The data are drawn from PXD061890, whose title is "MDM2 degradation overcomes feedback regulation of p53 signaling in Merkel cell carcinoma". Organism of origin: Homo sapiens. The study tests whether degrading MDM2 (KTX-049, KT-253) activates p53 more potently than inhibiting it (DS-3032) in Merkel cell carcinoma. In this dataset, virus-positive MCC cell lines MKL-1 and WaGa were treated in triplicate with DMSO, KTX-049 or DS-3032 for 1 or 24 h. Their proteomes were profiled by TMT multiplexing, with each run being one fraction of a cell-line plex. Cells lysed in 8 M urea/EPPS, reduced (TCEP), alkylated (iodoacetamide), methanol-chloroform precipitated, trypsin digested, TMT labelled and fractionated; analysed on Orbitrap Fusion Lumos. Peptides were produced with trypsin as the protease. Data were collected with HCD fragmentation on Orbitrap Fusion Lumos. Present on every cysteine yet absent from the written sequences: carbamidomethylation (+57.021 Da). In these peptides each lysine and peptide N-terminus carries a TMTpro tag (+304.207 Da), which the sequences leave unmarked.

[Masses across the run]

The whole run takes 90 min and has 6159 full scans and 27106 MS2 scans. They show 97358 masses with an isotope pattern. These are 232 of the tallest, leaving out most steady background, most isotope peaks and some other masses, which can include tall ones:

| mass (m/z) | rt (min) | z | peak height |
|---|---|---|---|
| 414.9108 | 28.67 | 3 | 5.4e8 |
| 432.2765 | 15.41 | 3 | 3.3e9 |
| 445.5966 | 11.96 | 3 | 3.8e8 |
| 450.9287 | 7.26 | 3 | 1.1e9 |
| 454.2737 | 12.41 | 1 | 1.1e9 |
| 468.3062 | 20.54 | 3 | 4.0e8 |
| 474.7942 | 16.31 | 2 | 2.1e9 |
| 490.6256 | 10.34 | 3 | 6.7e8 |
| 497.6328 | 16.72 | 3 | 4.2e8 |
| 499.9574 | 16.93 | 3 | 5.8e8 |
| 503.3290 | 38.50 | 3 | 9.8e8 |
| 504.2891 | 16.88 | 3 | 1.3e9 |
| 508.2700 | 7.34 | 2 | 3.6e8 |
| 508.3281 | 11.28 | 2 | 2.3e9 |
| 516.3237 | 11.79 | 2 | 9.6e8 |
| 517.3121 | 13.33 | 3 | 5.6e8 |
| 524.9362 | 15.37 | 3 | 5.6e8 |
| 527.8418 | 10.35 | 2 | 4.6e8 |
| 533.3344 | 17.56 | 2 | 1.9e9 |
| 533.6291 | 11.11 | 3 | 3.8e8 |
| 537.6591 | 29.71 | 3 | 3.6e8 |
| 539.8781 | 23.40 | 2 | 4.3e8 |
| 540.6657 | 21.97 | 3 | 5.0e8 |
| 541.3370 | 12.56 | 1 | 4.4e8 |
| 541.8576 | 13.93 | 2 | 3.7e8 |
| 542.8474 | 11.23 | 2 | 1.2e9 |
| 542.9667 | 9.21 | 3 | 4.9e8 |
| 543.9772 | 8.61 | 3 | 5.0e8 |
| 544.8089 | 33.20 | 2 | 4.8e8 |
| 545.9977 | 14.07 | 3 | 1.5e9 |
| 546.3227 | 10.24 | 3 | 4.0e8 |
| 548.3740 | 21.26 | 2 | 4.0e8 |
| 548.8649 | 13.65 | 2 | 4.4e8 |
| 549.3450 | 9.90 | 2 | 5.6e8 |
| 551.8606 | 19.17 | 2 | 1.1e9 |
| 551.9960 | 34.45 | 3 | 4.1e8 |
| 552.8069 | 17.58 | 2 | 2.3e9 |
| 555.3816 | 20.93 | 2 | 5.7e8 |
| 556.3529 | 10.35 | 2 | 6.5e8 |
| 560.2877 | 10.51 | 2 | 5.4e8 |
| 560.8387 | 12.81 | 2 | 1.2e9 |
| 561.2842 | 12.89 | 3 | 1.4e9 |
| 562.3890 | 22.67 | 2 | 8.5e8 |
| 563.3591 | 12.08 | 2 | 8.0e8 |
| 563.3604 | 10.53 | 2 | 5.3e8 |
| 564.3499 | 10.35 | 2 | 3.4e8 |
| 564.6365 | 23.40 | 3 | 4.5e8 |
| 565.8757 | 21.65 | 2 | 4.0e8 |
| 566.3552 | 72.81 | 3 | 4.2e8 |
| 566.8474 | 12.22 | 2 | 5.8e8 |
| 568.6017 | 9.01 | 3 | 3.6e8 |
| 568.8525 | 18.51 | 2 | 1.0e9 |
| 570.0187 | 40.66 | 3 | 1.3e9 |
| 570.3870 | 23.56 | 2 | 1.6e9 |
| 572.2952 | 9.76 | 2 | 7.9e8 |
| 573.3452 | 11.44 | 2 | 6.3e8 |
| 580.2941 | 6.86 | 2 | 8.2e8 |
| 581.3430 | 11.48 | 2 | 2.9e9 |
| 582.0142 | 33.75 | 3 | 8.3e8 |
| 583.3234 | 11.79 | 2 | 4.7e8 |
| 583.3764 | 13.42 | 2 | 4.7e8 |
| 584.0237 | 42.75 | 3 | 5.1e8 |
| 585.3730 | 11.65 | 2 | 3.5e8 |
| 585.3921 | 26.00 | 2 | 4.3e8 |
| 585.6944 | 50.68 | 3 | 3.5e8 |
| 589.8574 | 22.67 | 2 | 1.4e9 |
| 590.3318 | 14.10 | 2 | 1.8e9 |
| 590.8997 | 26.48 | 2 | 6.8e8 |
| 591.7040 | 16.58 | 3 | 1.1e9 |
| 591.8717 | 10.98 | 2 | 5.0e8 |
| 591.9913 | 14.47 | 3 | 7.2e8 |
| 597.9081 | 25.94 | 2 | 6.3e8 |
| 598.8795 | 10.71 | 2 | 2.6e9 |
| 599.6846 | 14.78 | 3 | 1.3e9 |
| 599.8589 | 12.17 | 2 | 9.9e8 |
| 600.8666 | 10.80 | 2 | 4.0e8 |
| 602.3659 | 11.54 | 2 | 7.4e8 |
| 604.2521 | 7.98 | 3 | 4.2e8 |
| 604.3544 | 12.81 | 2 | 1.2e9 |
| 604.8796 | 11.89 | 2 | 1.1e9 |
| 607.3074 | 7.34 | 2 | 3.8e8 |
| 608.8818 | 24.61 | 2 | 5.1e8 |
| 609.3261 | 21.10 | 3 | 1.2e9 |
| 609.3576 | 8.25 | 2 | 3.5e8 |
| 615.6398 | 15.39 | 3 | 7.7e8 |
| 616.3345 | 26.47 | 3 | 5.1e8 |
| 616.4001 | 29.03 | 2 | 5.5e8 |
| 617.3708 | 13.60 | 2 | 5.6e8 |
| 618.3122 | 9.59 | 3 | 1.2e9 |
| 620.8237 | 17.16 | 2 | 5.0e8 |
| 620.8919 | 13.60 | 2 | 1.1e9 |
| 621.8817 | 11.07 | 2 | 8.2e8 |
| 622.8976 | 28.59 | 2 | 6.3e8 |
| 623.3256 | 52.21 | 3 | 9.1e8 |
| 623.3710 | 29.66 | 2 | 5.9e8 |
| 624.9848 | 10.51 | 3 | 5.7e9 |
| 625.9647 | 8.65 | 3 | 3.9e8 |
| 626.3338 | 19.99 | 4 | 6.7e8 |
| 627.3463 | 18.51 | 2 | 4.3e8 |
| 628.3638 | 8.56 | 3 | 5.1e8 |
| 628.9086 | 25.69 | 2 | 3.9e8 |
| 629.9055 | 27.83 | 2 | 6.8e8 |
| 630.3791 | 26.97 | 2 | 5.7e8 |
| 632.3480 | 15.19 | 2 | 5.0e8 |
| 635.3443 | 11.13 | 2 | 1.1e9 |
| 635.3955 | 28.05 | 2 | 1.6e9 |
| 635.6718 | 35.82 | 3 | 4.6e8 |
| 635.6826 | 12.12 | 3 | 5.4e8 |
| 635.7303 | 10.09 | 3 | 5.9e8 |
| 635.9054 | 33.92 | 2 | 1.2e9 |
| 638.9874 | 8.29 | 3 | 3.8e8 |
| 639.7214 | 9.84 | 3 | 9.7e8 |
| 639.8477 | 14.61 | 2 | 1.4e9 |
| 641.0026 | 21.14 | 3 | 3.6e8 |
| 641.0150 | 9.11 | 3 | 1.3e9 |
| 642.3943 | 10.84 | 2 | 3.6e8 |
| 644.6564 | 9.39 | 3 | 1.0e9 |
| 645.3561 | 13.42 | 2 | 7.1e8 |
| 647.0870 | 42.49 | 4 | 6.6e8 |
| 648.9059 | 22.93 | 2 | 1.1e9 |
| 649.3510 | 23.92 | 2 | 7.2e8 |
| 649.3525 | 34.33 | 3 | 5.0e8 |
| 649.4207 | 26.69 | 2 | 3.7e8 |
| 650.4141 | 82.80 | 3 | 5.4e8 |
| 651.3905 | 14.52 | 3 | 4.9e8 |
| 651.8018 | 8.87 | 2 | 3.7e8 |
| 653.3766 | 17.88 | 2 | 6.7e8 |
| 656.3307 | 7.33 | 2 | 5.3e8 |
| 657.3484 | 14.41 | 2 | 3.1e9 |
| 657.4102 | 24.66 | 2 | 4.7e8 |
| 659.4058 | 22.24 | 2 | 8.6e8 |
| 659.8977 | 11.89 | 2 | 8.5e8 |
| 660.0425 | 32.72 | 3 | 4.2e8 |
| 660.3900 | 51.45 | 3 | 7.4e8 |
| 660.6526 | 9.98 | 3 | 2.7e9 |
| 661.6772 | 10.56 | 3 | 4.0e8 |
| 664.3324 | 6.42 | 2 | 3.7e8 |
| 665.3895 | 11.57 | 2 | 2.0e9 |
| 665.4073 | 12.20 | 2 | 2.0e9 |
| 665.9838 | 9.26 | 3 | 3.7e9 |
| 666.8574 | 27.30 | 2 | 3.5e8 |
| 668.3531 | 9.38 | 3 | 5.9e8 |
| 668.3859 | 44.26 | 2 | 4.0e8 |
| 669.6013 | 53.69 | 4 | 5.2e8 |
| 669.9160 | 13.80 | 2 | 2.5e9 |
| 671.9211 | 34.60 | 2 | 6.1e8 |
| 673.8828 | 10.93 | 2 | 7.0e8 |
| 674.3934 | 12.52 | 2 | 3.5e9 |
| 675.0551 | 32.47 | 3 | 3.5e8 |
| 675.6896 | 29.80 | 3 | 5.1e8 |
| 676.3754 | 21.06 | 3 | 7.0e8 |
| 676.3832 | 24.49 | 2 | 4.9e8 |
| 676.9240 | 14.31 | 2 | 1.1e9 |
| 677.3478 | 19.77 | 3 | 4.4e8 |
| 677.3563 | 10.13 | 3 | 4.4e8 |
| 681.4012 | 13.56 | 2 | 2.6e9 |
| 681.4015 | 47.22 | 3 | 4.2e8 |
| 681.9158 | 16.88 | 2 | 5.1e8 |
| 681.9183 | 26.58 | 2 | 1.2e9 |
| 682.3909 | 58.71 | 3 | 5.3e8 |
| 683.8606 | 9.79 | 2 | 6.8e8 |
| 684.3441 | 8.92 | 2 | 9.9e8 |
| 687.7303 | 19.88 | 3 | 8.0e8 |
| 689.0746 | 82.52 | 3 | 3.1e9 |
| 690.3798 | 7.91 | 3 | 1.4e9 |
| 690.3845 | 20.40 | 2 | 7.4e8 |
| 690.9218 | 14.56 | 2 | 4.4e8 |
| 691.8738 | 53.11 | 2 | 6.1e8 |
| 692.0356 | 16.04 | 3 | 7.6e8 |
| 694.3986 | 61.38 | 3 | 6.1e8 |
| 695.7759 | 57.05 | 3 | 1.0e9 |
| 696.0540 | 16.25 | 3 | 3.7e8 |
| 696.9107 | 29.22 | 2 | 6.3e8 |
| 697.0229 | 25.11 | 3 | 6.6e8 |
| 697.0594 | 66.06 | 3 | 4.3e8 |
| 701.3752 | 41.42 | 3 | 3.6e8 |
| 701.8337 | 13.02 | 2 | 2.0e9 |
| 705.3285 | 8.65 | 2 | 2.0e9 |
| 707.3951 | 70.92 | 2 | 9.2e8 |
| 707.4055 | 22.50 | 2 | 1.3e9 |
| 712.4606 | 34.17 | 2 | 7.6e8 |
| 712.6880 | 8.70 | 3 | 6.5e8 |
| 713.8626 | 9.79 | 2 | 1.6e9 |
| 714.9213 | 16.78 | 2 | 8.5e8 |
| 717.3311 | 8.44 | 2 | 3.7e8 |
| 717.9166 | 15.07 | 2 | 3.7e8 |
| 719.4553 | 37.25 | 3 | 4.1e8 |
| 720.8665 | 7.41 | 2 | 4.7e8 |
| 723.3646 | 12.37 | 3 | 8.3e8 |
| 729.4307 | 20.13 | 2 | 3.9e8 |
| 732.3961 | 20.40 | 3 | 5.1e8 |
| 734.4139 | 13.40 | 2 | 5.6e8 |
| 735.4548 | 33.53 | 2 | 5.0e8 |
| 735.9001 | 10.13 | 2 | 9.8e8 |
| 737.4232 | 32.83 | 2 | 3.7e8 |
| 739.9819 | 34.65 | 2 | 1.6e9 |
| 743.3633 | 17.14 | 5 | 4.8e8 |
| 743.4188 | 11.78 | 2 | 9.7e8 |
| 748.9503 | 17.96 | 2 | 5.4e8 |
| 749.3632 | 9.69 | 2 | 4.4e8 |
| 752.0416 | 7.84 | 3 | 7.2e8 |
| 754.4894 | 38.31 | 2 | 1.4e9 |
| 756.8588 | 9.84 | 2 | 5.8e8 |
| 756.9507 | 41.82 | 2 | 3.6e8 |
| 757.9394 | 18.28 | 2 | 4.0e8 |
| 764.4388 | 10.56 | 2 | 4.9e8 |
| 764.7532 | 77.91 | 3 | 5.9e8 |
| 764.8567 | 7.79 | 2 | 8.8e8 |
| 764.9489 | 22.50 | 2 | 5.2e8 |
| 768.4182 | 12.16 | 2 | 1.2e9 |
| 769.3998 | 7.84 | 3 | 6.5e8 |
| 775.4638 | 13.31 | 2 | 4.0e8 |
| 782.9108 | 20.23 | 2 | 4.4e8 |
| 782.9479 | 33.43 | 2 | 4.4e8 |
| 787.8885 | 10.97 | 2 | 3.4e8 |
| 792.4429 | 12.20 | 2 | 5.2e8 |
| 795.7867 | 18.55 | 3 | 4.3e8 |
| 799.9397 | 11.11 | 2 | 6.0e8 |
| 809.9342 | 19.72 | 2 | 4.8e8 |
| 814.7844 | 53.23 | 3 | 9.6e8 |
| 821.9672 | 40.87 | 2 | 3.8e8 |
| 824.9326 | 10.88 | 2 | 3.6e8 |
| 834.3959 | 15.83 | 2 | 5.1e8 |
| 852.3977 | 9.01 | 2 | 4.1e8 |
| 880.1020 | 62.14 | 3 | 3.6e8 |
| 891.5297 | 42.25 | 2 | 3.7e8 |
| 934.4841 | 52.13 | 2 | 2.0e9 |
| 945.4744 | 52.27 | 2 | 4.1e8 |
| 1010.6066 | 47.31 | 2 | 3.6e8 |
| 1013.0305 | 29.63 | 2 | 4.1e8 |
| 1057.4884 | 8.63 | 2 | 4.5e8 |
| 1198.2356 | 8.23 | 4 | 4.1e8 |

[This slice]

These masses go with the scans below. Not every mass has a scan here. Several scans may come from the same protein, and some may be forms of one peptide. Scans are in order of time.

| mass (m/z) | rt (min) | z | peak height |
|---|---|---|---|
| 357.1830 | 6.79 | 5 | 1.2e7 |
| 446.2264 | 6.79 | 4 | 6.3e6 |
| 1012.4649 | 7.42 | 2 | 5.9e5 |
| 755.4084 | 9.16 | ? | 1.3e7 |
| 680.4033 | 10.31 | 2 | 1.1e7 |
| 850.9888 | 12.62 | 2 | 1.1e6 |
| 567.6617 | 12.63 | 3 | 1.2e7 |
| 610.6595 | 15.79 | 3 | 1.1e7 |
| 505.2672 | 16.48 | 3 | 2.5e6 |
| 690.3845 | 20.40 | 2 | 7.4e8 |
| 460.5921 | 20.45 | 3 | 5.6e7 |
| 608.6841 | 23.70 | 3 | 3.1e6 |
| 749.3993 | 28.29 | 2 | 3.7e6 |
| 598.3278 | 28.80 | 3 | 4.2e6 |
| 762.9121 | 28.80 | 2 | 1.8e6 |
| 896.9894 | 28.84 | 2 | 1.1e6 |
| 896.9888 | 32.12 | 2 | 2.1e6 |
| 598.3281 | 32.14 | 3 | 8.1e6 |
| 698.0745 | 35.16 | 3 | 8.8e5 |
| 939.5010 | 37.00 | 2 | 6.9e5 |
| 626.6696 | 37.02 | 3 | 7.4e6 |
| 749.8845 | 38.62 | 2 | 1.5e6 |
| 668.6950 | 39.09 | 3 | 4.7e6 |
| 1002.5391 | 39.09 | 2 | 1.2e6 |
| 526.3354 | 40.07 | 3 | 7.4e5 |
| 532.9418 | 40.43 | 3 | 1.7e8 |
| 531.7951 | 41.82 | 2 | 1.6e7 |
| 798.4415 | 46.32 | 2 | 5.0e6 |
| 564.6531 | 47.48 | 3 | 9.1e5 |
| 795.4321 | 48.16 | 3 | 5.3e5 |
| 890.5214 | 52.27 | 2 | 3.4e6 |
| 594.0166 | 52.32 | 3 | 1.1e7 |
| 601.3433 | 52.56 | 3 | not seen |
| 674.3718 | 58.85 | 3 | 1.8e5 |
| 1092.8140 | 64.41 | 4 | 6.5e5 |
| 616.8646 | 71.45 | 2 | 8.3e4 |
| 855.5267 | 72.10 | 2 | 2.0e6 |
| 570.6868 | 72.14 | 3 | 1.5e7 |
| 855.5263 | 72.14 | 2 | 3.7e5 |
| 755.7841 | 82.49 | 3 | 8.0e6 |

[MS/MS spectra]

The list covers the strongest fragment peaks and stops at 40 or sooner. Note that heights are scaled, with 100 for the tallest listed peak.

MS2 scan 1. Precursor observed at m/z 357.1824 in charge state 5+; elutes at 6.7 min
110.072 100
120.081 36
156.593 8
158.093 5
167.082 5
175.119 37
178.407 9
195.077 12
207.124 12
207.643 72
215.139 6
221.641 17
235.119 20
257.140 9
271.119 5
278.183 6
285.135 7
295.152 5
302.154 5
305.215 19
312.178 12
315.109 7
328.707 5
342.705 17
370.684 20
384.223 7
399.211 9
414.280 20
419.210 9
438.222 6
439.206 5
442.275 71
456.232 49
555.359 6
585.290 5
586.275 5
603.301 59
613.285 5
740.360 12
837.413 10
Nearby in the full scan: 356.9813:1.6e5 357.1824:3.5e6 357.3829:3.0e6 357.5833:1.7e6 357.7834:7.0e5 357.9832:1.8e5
Putative peptide: HLEM(+15.99)NPHFGSHR
Assignment confidence: near certain, 99%
Protein: ATP-dependent RNA helicase A (DHX9, Q08211)
Matched peaks: {"immonium H": 110.072, "immonium F": 120.081, "y_2^2": 156.593, "y_1-NH3": 158.093, "y_1": 175.119, "internal PH-CO": 207.124, "b_1^2": 221.641, "internal PH": 235.119, "internal HF-CO": 257.140, "b_2^2": 278.183, "internal HF": 285.135, "y_2-NH3": 295.152, "y_5^2": 302.154, "whole tag": 305.215, "y_2": 312.178, "b_3^2": 342.705, "y_6^2": 370.684, "y_3": 399.211, "a_1": 414.280, "y_7^2": 419.210, "y_4-H2O": 438.222, "y_4-NH3": 439.206, "b_1": 442.275, "y_4": 456.232, "b_2": 555.359, "y_5-H2O": 585.290, "y_5-NH3": 586.275, "y_5": 603.301, "y_6": 740.360, "y_7": 837.413}

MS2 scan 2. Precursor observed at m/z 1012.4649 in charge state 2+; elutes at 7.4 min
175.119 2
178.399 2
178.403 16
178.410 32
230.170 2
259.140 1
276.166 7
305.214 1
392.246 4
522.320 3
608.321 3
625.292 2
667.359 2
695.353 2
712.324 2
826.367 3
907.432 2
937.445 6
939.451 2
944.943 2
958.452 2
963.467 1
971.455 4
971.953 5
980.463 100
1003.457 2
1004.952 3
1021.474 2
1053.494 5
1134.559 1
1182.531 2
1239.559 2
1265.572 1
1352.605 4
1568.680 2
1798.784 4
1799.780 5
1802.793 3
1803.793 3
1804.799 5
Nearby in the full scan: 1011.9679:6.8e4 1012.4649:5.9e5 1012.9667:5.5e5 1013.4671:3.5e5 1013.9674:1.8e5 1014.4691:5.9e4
Putative peptide: SSESM(+15.99)ENINSGYETR
Assignment confidence: very likely, 90%
Protein: Inactive histone-lysine N-methyltransferase 2E (KMT2E, Q8IZD2)
Matched peaks: {"y_1": 175.119, "y_2-NH3": 259.140, "y_2": 276.166, "whole tag": 305.214, "b_1": 392.246, "b_3": 608.321, "y_5": 625.292, "a_4": 667.359, "b_4": 695.353, "y_6": 712.324, "y_7": 826.367, "b_6-CH4SO": 907.432, "y_8": 939.451, "parent-CH4SO^2": 980.463, "parent-H2O^2": 1003.457, "b_7-CH4SO": 1021.474, "y_9": 1053.494, "b_8-CH4SO": 1134.559, "y_10": 1182.531, "y_11-CH4SO": 1265.572, "y_12-CH4SO": 1352.605, "y_14-CH4SO": 1568.680}

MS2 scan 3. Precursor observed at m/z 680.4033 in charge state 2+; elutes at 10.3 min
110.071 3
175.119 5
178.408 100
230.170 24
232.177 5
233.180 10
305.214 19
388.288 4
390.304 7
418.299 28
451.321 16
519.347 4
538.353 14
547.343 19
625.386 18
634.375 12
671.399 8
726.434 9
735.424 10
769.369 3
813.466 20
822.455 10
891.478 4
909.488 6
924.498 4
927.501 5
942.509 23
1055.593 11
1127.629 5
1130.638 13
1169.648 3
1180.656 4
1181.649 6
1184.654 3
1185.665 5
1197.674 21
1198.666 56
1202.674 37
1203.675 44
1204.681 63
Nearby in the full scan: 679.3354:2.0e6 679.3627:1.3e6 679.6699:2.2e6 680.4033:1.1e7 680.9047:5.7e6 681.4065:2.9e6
Putative peptide: LESTSSK
Assignment confidence: near certain, 99%
Protein: E3 ubiquitin-protein ligase RBBP6 (RBBP6, Q7Z6E9)
Matched peaks: {"whole tag": 305.214, "a_1": 390.304, "b_1": 418.299, "y_1": 451.321, "a_2": 519.347, "y_2": 538.353, "b_2": 547.343, "y_3": 625.386, "b_3": 634.375, "parent-H2O^2": 671.399, "y_4": 726.434, "b_4": 735.424, "y_5": 813.466, "b_5": 822.455, "b_6-H2O": 891.478, "b_6": 909.488, "y_6-H2O": 924.498, "y_6": 942.509}

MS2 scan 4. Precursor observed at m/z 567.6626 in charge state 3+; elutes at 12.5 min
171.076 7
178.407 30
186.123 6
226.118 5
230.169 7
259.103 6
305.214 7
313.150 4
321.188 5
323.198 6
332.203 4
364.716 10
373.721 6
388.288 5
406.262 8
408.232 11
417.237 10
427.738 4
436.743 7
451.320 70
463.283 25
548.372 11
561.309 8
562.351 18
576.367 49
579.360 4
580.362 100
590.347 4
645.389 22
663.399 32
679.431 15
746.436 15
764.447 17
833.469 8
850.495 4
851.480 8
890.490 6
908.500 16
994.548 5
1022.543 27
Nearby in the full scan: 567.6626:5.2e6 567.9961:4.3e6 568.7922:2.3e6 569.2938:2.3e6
Putative peptide: TGLSTSGNVEK
Assignment confidence: near certain, 99%
Protein: Zinc finger protein 532 (ZNF532, Q9HCE3)
Matched peaks: {"internal SGN": 259.103, "whole tag": 305.214, "b_1": 406.262, "y_5-NH3^2": 417.237, "y_1": 451.320, "b_2": 463.283, "a_3": 548.372, "y_2-H2O": 562.351, "b_3": 576.367, "y_2": 580.362, "b_4-H2O": 645.389, "b_4": 663.399, "y_3": 679.431, "b_5-H2O": 746.436, "b_5": 764.447, "b_6-H2O": 833.469, "y_5": 850.495, "b_6": 851.480, "b_7-H2O": 890.490, "b_7": 908.500, "a_8": 994.548, "b_8": 1022.543}

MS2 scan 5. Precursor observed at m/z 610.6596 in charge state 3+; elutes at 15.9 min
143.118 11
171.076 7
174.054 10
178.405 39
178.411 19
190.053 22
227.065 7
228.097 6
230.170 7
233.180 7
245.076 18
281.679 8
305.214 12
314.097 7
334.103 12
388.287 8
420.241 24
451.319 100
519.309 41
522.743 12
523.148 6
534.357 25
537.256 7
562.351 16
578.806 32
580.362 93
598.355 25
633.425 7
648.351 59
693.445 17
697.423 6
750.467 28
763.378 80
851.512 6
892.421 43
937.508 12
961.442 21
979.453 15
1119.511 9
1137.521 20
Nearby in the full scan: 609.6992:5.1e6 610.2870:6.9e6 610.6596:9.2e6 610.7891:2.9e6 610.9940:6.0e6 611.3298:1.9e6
Putative peptide: DVEDESTGLEK
Assignment confidence: near certain, 99%
Protein: Serpin B5 (SERPINB5, P36952)
Matched peaks: {"internal ED-H2O": 227.065, "internal ED": 245.076, "y_2-H2O^2": 281.679, "whole tag": 305.214, "b_1": 420.241, "y_1": 451.319, "b_2": 519.309, "y_2-H2O": 562.351, "y_2": 580.362, "b_3": 648.351, "y_3": 693.445, "y_4": 750.467, "b_4": 763.378, "y_5": 851.512, "b_5": 892.421, "b_6-H2O": 961.442, "b_6": 979.453, "b_8-H2O": 1119.511, "b_8": 1137.521}

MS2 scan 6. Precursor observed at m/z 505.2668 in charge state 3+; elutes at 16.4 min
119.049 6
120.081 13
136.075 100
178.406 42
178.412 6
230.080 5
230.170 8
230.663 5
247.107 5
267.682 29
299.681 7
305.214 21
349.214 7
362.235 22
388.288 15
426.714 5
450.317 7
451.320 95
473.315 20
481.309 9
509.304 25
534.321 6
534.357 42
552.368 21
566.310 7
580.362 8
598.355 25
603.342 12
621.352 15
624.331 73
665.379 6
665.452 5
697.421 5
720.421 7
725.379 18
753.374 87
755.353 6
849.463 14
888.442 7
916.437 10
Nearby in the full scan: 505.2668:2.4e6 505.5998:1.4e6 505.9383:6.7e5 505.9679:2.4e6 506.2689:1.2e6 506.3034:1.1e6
Putative peptide: GFDEYM(+15.99)K
Assignment confidence: near certain, 99%
Protein: Fatty acid-binding protein 5 (FABP5, Q01469)
Matched peaks: {"immonium F": 120.081, "immonium Y": 136.075, "y_2-CH4SO^2": 267.682, "y_2^2": 299.681, "whole tag": 305.214, "b_1": 362.235, "y_1": 451.320, "a_2": 481.309, "b_2": 509.304, "y_2-CH4SO": 534.357, "y_2": 598.355, "b_3": 624.331, "y_3-CH4SO": 697.421, "a_4": 725.379, "b_4": 753.374, "a_5": 888.442, "b_5": 916.437}

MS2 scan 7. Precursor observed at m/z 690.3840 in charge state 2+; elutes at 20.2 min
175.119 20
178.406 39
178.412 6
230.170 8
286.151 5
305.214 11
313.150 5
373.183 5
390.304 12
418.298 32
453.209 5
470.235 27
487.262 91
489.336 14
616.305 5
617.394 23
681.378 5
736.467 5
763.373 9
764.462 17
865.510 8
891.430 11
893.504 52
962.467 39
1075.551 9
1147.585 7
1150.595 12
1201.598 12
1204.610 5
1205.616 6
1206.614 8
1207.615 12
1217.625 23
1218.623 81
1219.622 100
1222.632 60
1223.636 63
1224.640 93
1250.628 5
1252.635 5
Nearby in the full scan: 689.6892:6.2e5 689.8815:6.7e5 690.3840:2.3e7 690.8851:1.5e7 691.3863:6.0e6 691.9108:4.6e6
Putative peptide: LAQFEPSQR
Assignment confidence: near certain, 99%
Protein: ATP-dependent RNA helicase A (DHX9, Q08211)
Matched peaks: {"y_1": 175.119, "y_2-NH3": 286.151, "whole tag": 305.214, "internal PSQ": 313.150, "y_3-NH3": 373.183, "a_1": 390.304, "b_1": 418.298, "y_4-NH3": 470.235, "y_4": 487.262, "b_2": 489.336, "y_5": 616.305, "b_3": 617.394, "parent-H2O^2": 681.378, "a_4": 736.467, "y_6": 763.373, "b_4": 764.462, "a_5": 865.510, "y_7": 891.430, "b_5": 893.504, "y_8": 962.467}

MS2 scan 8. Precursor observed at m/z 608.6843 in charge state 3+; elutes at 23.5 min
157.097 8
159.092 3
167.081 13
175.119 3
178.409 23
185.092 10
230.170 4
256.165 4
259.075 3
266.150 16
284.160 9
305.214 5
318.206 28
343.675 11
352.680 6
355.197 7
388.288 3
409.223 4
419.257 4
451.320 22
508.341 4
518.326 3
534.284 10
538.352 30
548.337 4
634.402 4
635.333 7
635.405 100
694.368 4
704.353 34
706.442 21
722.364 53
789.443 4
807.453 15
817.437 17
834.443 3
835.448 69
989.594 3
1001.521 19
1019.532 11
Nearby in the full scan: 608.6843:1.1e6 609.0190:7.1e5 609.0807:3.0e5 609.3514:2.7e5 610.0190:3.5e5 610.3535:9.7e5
Putative peptide: NDTSLPSVAPSK
Assignment confidence: near certain, 99%
Protein: Zinc finger protein 532 (ZNF532, Q9HCE3)
Matched peaks: {"internal PS-CO": 157.097, "internal PS-H2O": 167.081, "internal PS": 185.092, "internal PSV-H2O": 266.150, "internal PSV": 284.160, "whole tag": 305.214, "y_3^2": 318.206, "internal PSVA": 355.197, "b_1": 419.257, "y_1": 451.320, "b_2": 534.284, "y_2": 538.352, "b_3": 635.333, "y_3": 635.405, "a_4": 694.368, "b_4-H2O": 704.353, "y_4": 706.442, "b_4": 722.364, "a_5": 807.453, "b_5-H2O": 817.437, "b_5": 835.448, "y_7": 989.594, "b_7-H2O": 1001.521, "b_7": 1019.532}

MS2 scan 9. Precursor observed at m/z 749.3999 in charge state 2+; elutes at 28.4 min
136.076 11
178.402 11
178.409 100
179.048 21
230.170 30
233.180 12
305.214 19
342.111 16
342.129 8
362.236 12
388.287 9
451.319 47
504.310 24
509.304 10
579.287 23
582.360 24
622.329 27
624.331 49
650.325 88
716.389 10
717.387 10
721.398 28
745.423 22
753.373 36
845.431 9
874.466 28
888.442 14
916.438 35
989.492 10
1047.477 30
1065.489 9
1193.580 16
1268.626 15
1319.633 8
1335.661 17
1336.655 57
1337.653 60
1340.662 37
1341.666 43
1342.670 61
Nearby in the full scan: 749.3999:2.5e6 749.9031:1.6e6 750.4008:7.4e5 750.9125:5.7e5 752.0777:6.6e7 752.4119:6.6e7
Relative to scan 6, the neutral mass is about 15.99 Da lighter. The peaks in common include that scan's b_1, b_2, b_3, b_4, b_5 and y_1. Shifted by that mass: scan 6's y_2 to 582.360.
Putative peptide: GFDEYMK
Assignment confidence: near certain, 99%
Protein: Fatty acid-binding protein 5 (FABP5, Q01469)
Matched peaks: {"immonium Y": 136.076, "whole tag": 305.214, "b_1": 362.236, "y_1": 451.319, "b_2": 509.304, "y_2": 582.360, "b_3": 624.331, "y_3": 745.423, "b_4": 753.373, "y_4": 874.466, "a_5": 888.442, "b_5": 916.438, "y_5": 989.492, "b_6": 1047.477}

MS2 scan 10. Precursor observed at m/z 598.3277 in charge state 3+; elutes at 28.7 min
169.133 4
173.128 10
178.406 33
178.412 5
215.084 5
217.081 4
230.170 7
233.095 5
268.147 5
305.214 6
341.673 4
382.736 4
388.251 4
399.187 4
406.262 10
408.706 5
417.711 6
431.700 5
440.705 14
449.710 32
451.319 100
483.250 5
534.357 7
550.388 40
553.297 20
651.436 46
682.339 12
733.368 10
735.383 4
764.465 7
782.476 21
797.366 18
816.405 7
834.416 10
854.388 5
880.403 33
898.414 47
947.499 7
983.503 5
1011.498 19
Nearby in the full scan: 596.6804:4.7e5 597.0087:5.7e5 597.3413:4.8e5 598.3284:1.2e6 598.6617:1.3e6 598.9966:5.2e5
Putative peptide: TM(+15.99)EDTLMTVK
Assignment confidence: near certain, 99%
Protein: Arfaptin-2 (ARFIP2, P53365)
Matched peaks: {"internal MT-H2O": 215.084, "internal DT": 217.081, "internal MT": 233.095, "whole tag": 305.214, "y_4-H2O^2": 382.736, "b_1": 406.262, "y_1": 451.319, "y_2": 550.388, "b_2": 553.297, "y_3": 651.436, "b_3": 682.339, "b_4-CH4SO": 733.368, "y_4-H2O": 764.465, "y_4": 782.476, "b_4": 797.366, "b_5-CH4SO": 834.416, "b_5-H2O": 880.403, "b_5": 898.414, "b_6-CH4SO": 947.499, "a_6": 983.503, "b_6": 1011.498}

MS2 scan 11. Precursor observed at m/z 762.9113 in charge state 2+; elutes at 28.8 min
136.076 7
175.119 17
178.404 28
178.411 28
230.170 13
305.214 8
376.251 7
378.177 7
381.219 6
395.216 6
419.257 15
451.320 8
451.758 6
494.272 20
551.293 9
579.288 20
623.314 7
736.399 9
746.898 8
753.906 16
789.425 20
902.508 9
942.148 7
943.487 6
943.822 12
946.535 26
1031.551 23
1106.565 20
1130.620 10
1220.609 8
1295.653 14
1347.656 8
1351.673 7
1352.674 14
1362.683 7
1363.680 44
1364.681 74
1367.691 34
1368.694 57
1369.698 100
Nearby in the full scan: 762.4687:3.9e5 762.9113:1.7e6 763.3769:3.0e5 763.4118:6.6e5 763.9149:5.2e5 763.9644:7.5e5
Putative peptide: NCPIIEVYGR
Assignment confidence: near certain, 99%
Protein: ATP-dependent RNA helicase A (DHX9, Q08211)
Matched peaks: {"immonium Y": 136.076, "y_1": 175.119, "whole tag": 305.214, "y_3-NH3": 378.177, "b_1": 419.257, "y_4": 494.272, "a_2": 551.293, "b_2": 579.288, "y_5": 623.314, "y_6": 736.399, "parent-H2O^2": 753.906, "b_4": 789.425, "b_5": 902.508, "y_8": 946.535, "b_6": 1031.551, "y_9": 1106.565, "b_7": 1130.620}

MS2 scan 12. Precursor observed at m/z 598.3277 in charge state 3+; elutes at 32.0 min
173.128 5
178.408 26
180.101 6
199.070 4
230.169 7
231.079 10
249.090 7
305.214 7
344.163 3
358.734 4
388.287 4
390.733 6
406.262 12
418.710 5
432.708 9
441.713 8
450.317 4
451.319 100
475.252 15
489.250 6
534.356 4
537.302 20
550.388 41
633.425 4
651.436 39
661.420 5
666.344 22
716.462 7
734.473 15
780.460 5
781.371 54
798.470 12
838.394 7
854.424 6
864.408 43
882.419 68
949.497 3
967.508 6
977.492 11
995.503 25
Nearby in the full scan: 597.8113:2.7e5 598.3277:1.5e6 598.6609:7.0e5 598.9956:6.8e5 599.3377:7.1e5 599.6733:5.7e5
Same precursor as scan 10, but 3 min later. A modification may sit on another residue here, which would move the fragments between the two sites. Shared peaks include scan 10's b_1, y_1, y_2 and y_3.
Putative peptide: TMEDTLM(+15.99)TVK
Assignment confidence: near certain, 99%
Protein: Arfaptin-2 (ARFIP2, P53365)
Matched peaks: {"internal M(+15.99)T-H2O": 231.079, "internal M(+15.99)T": 249.090, "whole tag": 305.214, "y_4-H2O^2": 390.733, "b_1": 406.262, "y_1": 451.319, "b_2": 537.302, "y_2": 550.388, "y_3-H2O": 633.425, "y_3": 651.436, "b_3": 666.344, "y_4-CH4SO": 734.473, "y_4-H2O": 780.460, "b_4": 781.371, "y_4": 798.470, "a_5": 854.424, "b_5-H2O": 864.408, "b_5": 882.419, "a_6": 967.508, "b_6-H2O": 977.492, "b_6": 995.503}

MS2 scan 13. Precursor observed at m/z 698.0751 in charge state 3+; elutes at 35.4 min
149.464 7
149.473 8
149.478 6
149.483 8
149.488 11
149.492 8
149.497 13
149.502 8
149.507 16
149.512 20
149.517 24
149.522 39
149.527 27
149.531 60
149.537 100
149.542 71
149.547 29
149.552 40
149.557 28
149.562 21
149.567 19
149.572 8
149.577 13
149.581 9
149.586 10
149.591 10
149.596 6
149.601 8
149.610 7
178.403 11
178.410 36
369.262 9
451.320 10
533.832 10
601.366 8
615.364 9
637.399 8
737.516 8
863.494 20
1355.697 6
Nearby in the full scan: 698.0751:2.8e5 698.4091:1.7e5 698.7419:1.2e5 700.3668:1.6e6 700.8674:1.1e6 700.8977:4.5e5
Putative peptide: KPTMYPEWK
Assignment confidence: very likely, 90%
Protein: Protein kinase C delta type (PRKCD, Q05655)
Matched peaks: {"b_1^2": 369.262, "y_1": 451.320, "b_4^2": 533.832, "b_5^2": 615.364, "y_2": 637.399, "b_1": 737.516, "y_4": 863.494, "y_8": 1355.697}

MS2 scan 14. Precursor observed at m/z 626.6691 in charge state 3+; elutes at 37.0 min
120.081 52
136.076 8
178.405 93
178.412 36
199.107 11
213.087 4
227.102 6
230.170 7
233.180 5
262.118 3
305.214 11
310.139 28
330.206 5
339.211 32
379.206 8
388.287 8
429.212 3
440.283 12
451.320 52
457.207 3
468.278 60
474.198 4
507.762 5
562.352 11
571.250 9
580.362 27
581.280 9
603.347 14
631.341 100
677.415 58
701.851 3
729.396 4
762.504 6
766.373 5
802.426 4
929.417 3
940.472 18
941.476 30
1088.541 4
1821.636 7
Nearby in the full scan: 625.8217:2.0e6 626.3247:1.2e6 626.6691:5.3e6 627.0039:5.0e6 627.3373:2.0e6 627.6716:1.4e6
Putative peptide: YYPPDFNPEK
Assignment confidence: near certain, 99%
Protein: Probable splicing factor YJU2B (YJU2B, P13994)
Matched peaks: {"immonium F": 120.081, "immonium Y": 136.076, "internal PE-CO": 199.107, "internal PD": 213.087, "internal PE": 227.102, "internal FN": 262.118, "whole tag": 305.214, "internal PPD": 310.139, "y_3-H2O^2": 330.206, "y_3^2": 339.211, "a_1": 440.283, "y_1": 451.320, "internal PPDF": 457.207, "b_1": 468.278, "internal PDFN": 474.198, "y_2-H2O": 562.352, "internal PPDFN": 571.250, "y_2": 580.362, "a_2": 603.347, "b_2": 631.341, "y_3": 677.415, "b_5": 940.472}

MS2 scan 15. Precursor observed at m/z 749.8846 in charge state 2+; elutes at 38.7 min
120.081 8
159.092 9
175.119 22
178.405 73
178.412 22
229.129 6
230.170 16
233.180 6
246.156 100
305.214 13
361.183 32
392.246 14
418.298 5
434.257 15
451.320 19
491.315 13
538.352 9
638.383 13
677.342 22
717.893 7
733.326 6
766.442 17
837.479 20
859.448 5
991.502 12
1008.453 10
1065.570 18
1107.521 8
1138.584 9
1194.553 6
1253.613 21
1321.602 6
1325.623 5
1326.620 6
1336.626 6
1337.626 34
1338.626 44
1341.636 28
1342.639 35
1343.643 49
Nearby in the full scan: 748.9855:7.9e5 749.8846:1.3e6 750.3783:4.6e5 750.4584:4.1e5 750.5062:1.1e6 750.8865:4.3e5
Putative peptide: SVFQAWDDAR
Assignment confidence: near certain, 99%
Protein: ATP-dependent RNA helicase A (DHX9, Q08211)
Matched peaks: {"immonium F": 120.081, "immonium W": 159.092, "y_1": 175.119, "y_2-NH3": 229.129, "y_2": 246.156, "whole tag": 305.214, "y_3": 361.183, "b_1": 392.246, "b_2": 491.315, "b_3": 638.383, "y_6": 733.326, "b_4": 766.442, "b_5": 837.479, "y_8": 1008.453, "y_9": 1107.521, "b_7": 1138.584, "b_8": 1253.613}

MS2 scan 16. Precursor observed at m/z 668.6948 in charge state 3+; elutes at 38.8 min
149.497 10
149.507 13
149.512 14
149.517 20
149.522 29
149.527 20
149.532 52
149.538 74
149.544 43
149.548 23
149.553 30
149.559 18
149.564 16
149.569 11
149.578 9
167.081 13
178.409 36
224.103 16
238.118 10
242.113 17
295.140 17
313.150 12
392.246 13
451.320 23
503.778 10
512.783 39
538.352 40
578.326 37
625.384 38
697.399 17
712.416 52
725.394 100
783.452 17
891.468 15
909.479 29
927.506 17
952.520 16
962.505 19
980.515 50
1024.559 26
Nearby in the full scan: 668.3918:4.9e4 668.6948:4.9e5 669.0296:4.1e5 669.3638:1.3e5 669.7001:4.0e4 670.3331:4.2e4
Putative peptide: SWFPSAPGSASSSK
Assignment confidence: near certain, 99%
Protein: Probable splicing factor YJU2B (YJU2B, P13994)
Matched peaks: {"internal PGS-H2O": 224.103, "internal PGS": 242.113, "internal SAPG": 313.150, "b_1": 392.246, "y_1": 451.320, "y_8-H2O^2": 503.778, "y_8^2": 512.783, "y_2": 538.352, "b_2": 578.326, "y_3": 625.384, "a_3": 697.399, "y_4": 712.416, "b_3": 725.394, "y_5": 783.452, "b_5-H2O": 891.468, "b_5": 909.479, "y_7": 927.506, "a_6": 952.520, "b_6-H2O": 962.505, "b_6": 980.515, "y_8": 1024.559}

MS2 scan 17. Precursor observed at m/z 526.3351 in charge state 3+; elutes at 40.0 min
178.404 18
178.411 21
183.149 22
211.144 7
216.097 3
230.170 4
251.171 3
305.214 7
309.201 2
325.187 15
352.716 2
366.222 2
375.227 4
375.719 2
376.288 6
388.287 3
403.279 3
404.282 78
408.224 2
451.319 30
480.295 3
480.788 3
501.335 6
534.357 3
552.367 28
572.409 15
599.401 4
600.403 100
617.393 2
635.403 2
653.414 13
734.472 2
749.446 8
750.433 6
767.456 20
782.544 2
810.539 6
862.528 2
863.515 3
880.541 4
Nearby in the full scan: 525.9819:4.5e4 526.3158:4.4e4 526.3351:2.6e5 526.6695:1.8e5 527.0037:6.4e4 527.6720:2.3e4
Putative peptide: VPVPLNTTK
Assignment confidence: near certain, 99%
Protein: Zinc fingers and homeoboxes protein 2 (ZHX2, Q9Y6X8)
Matched peaks: {"internal PL-CO": 183.149, "internal PL": 211.144, "internal NT": 216.097, "whole tag": 305.214, "internal PLN": 325.187, "y_4-H2O^2": 375.227, "y_4-NH3^2": 375.719, "a_1": 376.288, "b_1": 404.282, "y_1": 451.319, "y_6-H2O^2": 480.295, "y_6-NH3^2": 480.788, "b_2": 501.335, "y_2-H2O": 534.357, "y_2": 552.367, "a_3": 572.409, "b_3": 600.403, "y_3-H2O": 635.403, "y_3": 653.414, "y_4-H2O": 749.446, "y_4-NH3": 750.433, "y_4": 767.456, "a_5": 782.544, "b_5": 810.539, "y_5-H2O": 862.528, "y_5-NH3": 863.515, "y_5": 880.541}

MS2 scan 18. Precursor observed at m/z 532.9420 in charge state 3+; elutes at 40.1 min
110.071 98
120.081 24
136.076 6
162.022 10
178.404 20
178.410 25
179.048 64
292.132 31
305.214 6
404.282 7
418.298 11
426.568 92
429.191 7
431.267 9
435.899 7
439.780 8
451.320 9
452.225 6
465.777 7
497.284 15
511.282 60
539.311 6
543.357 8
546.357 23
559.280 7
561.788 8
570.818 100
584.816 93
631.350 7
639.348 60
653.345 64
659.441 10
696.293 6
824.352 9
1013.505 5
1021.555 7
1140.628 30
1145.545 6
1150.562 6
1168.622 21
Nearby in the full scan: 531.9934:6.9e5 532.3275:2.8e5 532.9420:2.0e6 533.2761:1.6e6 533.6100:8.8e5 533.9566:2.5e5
Putative peptide: VRPGFCFHLC
Assignment confidence: near certain, 99%
Protein: ATP-dependent RNA helicase A (DHX9, Q08211)
Matched peaks: {"immonium H": 110.071, "immonium F": 120.081, "y_1": 179.048, "y_2": 292.132, "whole tag": 305.214, "b_1": 404.282, "y_3": 429.191, "b_5^2": 431.267, "b_6^2": 511.282, "b_2-NH3": 543.357, "b_7^2": 584.816, "b_8^2": 653.345, "b_6": 1021.555, "a_7": 1140.628, "b_7": 1168.622}

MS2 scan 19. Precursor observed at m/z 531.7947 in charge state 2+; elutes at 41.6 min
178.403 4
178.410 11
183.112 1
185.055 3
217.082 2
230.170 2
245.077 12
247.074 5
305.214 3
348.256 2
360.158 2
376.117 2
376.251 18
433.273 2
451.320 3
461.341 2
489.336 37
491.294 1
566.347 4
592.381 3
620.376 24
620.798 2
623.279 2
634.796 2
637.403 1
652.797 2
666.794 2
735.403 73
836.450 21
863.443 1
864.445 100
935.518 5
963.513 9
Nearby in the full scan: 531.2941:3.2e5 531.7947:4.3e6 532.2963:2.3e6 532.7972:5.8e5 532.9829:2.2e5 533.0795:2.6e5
Putative peptide: no reliable match

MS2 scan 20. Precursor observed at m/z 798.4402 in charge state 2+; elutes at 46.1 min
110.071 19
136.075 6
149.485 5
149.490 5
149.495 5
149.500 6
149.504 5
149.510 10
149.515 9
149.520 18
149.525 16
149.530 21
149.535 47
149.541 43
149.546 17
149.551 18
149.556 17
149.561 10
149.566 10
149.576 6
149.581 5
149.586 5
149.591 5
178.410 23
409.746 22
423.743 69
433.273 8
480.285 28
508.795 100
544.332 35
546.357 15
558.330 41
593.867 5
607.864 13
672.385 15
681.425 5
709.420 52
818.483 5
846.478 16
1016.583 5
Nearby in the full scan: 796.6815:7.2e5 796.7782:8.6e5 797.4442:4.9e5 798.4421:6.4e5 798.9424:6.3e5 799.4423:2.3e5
Putative peptide: QLYHLGVVEAY
Assignment confidence: near certain, 99%
Protein: ATP-dependent RNA helicase A (DHX9, Q08211)
Matched peaks: {"immonium H": 110.071, "immonium Y": 136.075, "b_1": 433.273, "b_5^2": 480.285, "b_6^2": 508.795, "b_2": 546.357, "b_7^2": 558.330, "b_8^2": 607.864, "b_9^2": 672.385, "a_3": 681.425, "b_3": 709.420, "a_4": 818.483, "b_4": 846.478, "b_6": 1016.583}

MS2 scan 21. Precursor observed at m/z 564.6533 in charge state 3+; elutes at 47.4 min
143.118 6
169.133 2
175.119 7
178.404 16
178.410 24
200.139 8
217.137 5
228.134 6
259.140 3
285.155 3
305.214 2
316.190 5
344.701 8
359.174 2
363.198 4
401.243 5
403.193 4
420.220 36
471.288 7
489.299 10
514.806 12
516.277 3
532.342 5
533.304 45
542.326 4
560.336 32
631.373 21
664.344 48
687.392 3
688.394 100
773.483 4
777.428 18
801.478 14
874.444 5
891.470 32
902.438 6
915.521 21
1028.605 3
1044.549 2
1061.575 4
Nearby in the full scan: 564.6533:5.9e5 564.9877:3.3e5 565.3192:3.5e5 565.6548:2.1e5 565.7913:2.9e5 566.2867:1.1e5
Putative peptide: PSAAGINLMIGSTR
Assignment confidence: near certain, 99%
Protein: ATP-dependent RNA helicase A (DHX9, Q08211)
Matched peaks: {"y_1": 175.119, "internal IN-CO": 200.139, "internal IN": 228.134, "y_2-NH3": 259.140, "internal GIN": 285.155, "whole tag": 305.214, "internal NLM": 359.174, "y_3": 363.198, "y_4-NH3": 403.193, "y_4": 420.220, "b_2-H2O": 471.288, "b_2": 489.299, "y_5-NH3": 516.277, "a_3": 532.342, "y_5": 533.304, "b_3-H2O": 542.326, "b_3": 560.336, "b_4": 631.373, "y_6": 664.344, "b_5": 688.394, "a_6": 773.483, "y_7": 777.428, "b_6": 801.478, "y_8-NH3": 874.444, "y_8": 891.470, "b_7": 915.521, "b_8": 1028.605, "y_10-NH3": 1044.549, "y_10": 1061.575}

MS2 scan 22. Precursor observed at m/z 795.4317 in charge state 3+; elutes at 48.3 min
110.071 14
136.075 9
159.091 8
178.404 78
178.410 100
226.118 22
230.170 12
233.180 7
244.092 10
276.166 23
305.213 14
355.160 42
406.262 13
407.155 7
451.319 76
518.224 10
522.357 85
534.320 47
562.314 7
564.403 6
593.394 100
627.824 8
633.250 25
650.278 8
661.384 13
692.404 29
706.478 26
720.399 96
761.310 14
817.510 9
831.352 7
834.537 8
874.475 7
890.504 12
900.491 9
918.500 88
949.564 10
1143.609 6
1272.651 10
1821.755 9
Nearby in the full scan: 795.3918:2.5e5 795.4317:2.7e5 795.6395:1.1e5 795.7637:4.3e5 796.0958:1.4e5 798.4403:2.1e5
Putative peptide: TQWPTPQEYDQLAAK
Assignment confidence: near certain, 99%
Protein: Zinc fingers and homeoboxes protein 2 (ZHX2, Q9Y6X8)
Matched peaks: {"immonium Y": 136.075, "immonium W": 159.091, "internal PQ": 226.118, "internal DQ": 244.092, "whole tag": 305.213, "internal PQE": 355.160, "b_1": 406.262, "internal YDQ": 407.155, "y_1": 451.319, "internal PQEY": 518.224, "y_2": 522.357, "b_2": 534.320, "y_3": 593.394, "internal PQEYD": 633.250, "a_3": 692.404, "y_4": 706.478, "b_3": 720.399, "internal PQEYDQ": 761.310, "y_5-NH3": 817.510, "y_5": 834.537, "a_5": 890.504, "b_5-H2O": 900.491, "b_5": 918.500, "y_6": 949.564, "b_7": 1143.609, "b_8": 1272.651}

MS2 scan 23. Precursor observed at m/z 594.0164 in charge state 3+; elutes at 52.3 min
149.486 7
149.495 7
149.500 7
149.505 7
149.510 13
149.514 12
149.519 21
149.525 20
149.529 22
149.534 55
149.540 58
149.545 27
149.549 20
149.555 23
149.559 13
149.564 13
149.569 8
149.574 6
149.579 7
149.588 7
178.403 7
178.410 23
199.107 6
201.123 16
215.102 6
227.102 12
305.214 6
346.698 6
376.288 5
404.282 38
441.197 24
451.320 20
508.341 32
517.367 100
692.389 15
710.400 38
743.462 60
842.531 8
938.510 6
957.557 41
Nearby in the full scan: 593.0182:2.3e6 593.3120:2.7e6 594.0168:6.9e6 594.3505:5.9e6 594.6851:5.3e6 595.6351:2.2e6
Putative peptide: VLPEVDLDSGK
Assignment confidence: near certain, 99%
Protein: Zinc finger protein 532 (ZNF532, Q9HCE3)
Matched peaks: {"internal PE-CO": 199.107, "internal VD": 215.102, "internal PE": 227.102, "whole tag": 305.214, "y_4-H2O^2": 346.698, "a_1": 376.288, "b_1": 404.282, "internal PEVD": 441.197, "y_1": 451.320, "y_2": 508.341, "b_2": 517.367, "y_4-H2O": 692.389, "y_4": 710.400, "b_4": 743.462, "b_5": 842.531, "y_6": 938.510, "b_6": 957.557}

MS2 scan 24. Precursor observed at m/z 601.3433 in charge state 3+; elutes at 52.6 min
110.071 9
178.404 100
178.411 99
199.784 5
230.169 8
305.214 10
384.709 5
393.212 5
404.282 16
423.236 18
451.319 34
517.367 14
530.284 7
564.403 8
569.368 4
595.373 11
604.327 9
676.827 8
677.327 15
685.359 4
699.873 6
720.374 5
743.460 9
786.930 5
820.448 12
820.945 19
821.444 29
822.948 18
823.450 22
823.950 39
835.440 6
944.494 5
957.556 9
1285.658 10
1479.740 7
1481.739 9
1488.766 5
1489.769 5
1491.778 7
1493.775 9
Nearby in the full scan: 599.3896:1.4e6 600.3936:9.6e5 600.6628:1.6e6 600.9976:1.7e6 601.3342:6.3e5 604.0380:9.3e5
Against scan 23, this peptide measures about 21.98 Da heavier. Shared peaks include scan 23's b_1, b_2, b_4, b_6 and y_1.
Putative peptide: VLPEVDLDSGK with a sodium ion in place of a proton (+21.982 Da); the site is not settled
Assignment confidence: very likely, 90%
Protein: Zinc finger protein 532 (ZNF532, Q9HCE3)
Matched peaks: {"whole tag": 305.214, "b_1": 404.282, "y_5^2": 423.236, "y_1": 451.319, "b_2": 517.367, "y_7^2": 530.284, "y_3": 595.373, "y_10^2": 699.873, "b_4": 743.460, "b_6": 957.556, "y_9": 1285.658}

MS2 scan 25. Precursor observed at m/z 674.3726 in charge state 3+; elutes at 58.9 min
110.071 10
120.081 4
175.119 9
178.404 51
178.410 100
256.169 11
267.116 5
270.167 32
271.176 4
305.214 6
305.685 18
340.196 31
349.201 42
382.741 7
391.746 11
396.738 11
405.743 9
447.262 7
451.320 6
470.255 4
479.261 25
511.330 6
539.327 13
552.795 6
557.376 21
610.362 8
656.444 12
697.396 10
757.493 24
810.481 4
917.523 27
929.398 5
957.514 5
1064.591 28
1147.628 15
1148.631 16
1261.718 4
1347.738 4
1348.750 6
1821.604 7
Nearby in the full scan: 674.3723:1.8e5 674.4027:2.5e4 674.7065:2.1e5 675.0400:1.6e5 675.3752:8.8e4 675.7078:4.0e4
Putative peptide: PHASIM(+15.99)FCTVGVLLR
Assignment confidence: near certain, 99%
Protein: ATP-dependent RNA helicase A (DHX9, Q08211)
Matched peaks: {"immonium H": 110.071, "immonium F": 120.081, "y_1": 175.119, "b_2^2": 270.167, "y_2-NH3": 271.176, "whole tag": 305.214, "b_3^2": 305.685, "b_4-H2O^2": 340.196, "b_4^2": 349.201, "b_5-H2O^2": 396.738, "b_5^2": 405.743, "b_6-H2O^2": 470.255, "b_6^2": 479.261, "a_2": 511.330, "b_2": 539.327, "b_7^2": 552.795, "y_5": 557.376, "b_3": 610.362, "y_6": 656.444, "b_4": 697.396, "y_7": 757.493, "b_5": 810.481, "y_8": 917.523, "b_6": 957.514, "y_9": 1064.591, "y_10-CH4SO": 1147.628, "y_10-CH4SO iso1": 1148.631, "y_12-CH4SO": 1347.738, "y_12-CH4SO iso1": 1348.750}

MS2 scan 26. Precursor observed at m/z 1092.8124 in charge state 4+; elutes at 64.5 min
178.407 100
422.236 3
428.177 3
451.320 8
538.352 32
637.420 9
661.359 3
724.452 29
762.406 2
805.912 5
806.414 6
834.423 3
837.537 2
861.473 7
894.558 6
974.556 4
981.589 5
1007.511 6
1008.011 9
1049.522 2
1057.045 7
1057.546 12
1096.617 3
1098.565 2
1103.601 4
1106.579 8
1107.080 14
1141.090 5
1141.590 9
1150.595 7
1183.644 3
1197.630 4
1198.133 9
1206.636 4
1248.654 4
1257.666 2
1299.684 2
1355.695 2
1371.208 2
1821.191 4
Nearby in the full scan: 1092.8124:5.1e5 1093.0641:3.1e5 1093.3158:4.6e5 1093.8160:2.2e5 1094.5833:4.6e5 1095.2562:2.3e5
Putative peptide: NNQTVLEQSIETTNHVVSITTSGPGTGDSDSGISVSK
Assignment confidence: near certain, 99%
Protein: Zinc fingers and homeoboxes protein 2 (ZHX2, Q9Y6X8)
Matched peaks: {"internal PGTGD": 428.177, "y_1": 451.320, "y_2": 538.352, "y_3": 637.420, "b_3": 661.359, "y_4": 724.452, "b_4": 762.406, "y_14^2": 805.912, "y_14^2 iso1": 806.414, "y_15^2": 834.423, "y_5": 837.537, "b_5": 861.473, "y_6": 894.558, "b_6": 974.556, "y_7": 981.589, "b_15^2": 1007.511, "b_15^2 iso1": 1008.011, "b_16^2": 1057.045, "b_16^2 iso1": 1057.546, "y_8": 1096.617, "b_7": 1103.601, "b_17^2": 1106.579, "b_17^2 iso1": 1107.080, "b_18-H2O^2": 1141.090, "b_18-NH3^2": 1141.590, "y_9": 1183.644, "b_19-H2O^2": 1197.630, "b_19-NH3^2": 1198.133, "b_19^2": 1206.636, "b_20-NH3^2": 1248.654, "y_11": 1355.695, "b_23-NH3^2": 1371.208}

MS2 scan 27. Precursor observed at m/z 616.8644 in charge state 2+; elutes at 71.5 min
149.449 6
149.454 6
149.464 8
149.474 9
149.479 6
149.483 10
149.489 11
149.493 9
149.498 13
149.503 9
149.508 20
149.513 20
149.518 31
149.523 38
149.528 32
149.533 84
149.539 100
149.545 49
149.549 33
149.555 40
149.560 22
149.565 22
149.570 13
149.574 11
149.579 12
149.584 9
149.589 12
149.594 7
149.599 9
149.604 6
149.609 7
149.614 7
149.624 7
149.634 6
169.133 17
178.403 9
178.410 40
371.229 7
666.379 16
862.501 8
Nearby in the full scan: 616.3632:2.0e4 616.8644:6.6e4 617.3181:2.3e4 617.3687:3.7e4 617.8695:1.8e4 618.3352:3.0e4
Putative peptide: VFDPVPVGV
Assignment confidence: long shot, 30%
Protein: ATP-dependent RNA helicase A (DHX9, Q08211), if the peptide is right
Matched peaks: {"y_4": 371.229, "b_3": 666.379, "b_5": 862.501}

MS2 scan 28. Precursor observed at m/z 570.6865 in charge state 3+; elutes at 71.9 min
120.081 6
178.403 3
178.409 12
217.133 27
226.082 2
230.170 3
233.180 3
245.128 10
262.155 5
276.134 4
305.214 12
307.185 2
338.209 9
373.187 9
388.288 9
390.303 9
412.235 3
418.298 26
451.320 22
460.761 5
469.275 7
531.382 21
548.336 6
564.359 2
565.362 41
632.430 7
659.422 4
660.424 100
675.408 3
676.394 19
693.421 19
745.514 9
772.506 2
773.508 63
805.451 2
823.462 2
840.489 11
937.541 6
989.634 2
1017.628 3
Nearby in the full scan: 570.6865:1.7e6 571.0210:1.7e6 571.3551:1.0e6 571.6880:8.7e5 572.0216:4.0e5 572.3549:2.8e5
Putative peptide: IIELPFQNK
Assignment confidence: near certain, 99%
Protein: Serpin B5 (SERPINB5, P36952)
Matched peaks: {"immonium F": 120.081, "internal PF-CO": 217.133, "internal PF": 245.128, "internal FQ": 276.134, "whole tag": 305.214, "internal PFQ": 373.187, "a_1": 390.303, "y_4-NH3^2": 412.235, "b_1": 418.298, "y_1": 451.320, "y_5-NH3^2": 460.761, "y_5^2": 469.275, "b_2": 531.382, "y_2-NH3": 548.336, "y_2": 565.362, "a_3": 632.430, "b_3": 660.424, "y_3-H2O": 675.408, "y_3-NH3": 676.394, "y_3": 693.421, "a_4": 745.514, "b_4": 773.508, "y_4-NH3": 823.462, "y_4": 840.489, "y_5": 937.541, "a_6": 989.634, "b_6": 1017.628}

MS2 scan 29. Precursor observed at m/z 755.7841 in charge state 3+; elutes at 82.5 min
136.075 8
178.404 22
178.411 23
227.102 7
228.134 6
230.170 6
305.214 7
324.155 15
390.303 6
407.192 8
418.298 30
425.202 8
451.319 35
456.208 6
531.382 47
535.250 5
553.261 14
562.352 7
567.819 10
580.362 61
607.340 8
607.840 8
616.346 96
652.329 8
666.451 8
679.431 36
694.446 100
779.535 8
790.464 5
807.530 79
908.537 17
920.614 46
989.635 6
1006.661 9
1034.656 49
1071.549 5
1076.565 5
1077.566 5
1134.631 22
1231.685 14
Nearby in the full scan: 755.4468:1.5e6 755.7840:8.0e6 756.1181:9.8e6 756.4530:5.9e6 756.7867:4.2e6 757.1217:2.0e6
Putative peptide: LLYILNPPETQVEK
Assignment confidence: near certain, 99%
Protein: E3 ubiquitin-protein ligase RBBP6 (RBBP6, Q7Z6E9)
Matched peaks: {"immonium Y": 136.075, "internal PE": 227.102, "internal LN": 228.134, "whole tag": 305.214, "internal PPE": 324.155, "a_1": 390.303, "b_1": 418.298, "internal PPET": 425.202, "y_1": 451.319, "internal PETQ": 456.208, "b_2": 531.382, "internal PPETQ": 553.261, "y_2-H2O": 562.352, "y_7^2": 567.819, "y_2": 580.362, "y_8-H2O^2": 607.340, "y_8-H2O^2 iso1": 607.840, "y_8^2": 616.346, "internal PPETQV": 652.329, "a_3": 666.451, "y_3": 679.431, "b_3": 694.446, "a_4": 779.535, "y_4-NH3": 790.464, "b_4": 807.530, "y_5": 908.537, "b_5": 920.614, "a_6": 1006.661, "b_6": 1034.656, "y_7": 1134.631, "y_8": 1231.685}

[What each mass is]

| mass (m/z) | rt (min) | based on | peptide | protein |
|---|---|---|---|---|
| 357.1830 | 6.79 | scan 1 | HLEM(+15.99)NPHFGSHR | DHX9 |
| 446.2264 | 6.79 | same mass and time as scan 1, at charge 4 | HLEM(+15.99)NPHFGSHR | DHX9 |
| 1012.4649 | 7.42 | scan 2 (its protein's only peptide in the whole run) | SSESM(+15.99)ENINSGYETR | KMT2E (rests on one peptide) |
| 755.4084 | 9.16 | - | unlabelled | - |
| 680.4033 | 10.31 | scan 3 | LESTSSK | RBBP6 |
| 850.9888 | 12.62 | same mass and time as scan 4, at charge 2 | TGLSTSGNVEK | ZNF532 |
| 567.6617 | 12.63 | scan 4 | TGLSTSGNVEK | ZNF532 |
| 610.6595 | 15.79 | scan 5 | DVEDESTGLEK | SERPINB5 |
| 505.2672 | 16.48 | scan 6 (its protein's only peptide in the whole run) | GFDEYM(+15.99)K | FABP5 (rests on one peptide) |
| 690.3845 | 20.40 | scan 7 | LAQFEPSQR | DHX9 |
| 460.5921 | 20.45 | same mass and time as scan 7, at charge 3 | LAQFEPSQR | DHX9 |
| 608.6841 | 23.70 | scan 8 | NDTSLPSVAPSK | ZNF532 |
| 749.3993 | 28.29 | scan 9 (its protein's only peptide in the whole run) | GFDEYMK | FABP5 (rests on one peptide) |
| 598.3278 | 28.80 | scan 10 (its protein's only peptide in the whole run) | TM(+15.99)EDTLMTVK | ARFIP2 (rests on one peptide) |
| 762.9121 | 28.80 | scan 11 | NCPIIEVYGR | DHX9 |
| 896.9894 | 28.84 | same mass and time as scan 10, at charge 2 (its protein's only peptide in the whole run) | TM(+15.99)EDTLMTVK | ARFIP2 (rests on one peptide) |
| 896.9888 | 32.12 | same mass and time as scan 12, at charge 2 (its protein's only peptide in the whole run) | TMEDTLM(+15.99)TVK | ARFIP2 (rests on one peptide) |
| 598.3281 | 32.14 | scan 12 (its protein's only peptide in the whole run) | TMEDTLM(+15.99)TVK | ARFIP2 (rests on one peptide) |
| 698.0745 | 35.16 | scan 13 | KPTMYPEWK | PRKCD |
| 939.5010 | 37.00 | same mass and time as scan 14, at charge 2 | YYPPDFNPEK | YJU2B |
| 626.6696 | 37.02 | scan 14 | YYPPDFNPEK | YJU2B |
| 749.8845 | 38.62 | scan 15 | SVFQAWDDAR | DHX9 |
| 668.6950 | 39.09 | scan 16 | SWFPSAPGSASSSK | YJU2B |
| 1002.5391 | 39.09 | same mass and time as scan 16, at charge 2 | SWFPSAPGSASSSK | YJU2B |
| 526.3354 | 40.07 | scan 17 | VPVPLNTTK | ZHX2 |
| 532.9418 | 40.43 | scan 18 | VRPGFCFHLC | DHX9 |
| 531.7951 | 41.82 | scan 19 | unlabelled | - |
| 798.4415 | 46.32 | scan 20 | QLYHLGVVEAY | DHX9 |
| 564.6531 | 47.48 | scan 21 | PSAAGINLMIGSTR | DHX9 |
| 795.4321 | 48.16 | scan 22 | TQWPTPQEYDQLAAK | ZHX2 |
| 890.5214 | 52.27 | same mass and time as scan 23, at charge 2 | VLPEVDLDSGK | ZNF532 |
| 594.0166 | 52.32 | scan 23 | VLPEVDLDSGK | ZNF532 |
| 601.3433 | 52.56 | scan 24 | VLPEVDLDSGK and a sodium ion in place of a proton (+21.982 Da), position not fixed by the fragments | ZNF532 |
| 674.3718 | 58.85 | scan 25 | PHASIM(+15.99)FCTVGVLLR | DHX9 |
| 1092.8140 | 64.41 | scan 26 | NNQTVLEQSIETTNHVVSITTSGPGTGDSDSGISVSK | ZHX2 |
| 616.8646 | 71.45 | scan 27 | VFDPVPVGV (only a guess) | DHX9, if the peptide is right |
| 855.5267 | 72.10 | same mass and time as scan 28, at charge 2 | IIELPFQNK | SERPINB5 |
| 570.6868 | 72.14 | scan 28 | IIELPFQNK | SERPINB5 |
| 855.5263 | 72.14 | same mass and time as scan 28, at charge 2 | IIELPFQNK | SERPINB5 |
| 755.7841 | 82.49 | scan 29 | LLYILNPPETQVEK | RBBP6 |

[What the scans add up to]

- Scans 1, 7, 11, 15, 18, 20, 21 and 25: 8 peptides of ATP-dependent RNA helicase A (DHX9, Q08211). These scans cover residues 249-259, 315-323, 482-496, 557-566, 669-680, 768-777, 920-929 and 1141-1154 of its 1270 residues. Scan 27 may belong here too.
- Scans 3 and 29: 2 peptides of E3 ubiquitin-protein ligase RBBP6 (RBBP6, Q7Z6E9). These scans cover residues 1235-1241 and 1587-1600 of its 1792 residues.
- Scans 4, 8, 23 and 24: 3 peptides of Zinc finger protein 532 (ZNF532, Q9HCE3). These scans cover residues 187-197, 249-260 and 380-390 of its 1301 residues.
- Scans 5 and 28: 2 peptides of Serpin B5 (SERPINB5, P36952). These scans cover residues 216-224 and 235-245 of its 375 residues.
- Scans 14 and 16: 2 peptides of Probable splicing factor YJU2B (YJU2B, P13994). These scans cover residues 10-19 and 254-267 of its 396 residues.
- Scans 17, 22 and 26: 3 peptides of Zinc fingers and homeoboxes protein 2 (ZHX2, Q9Y6X8). These scans cover residues 147-183, 258-266 and 650-664 of its 837 residues.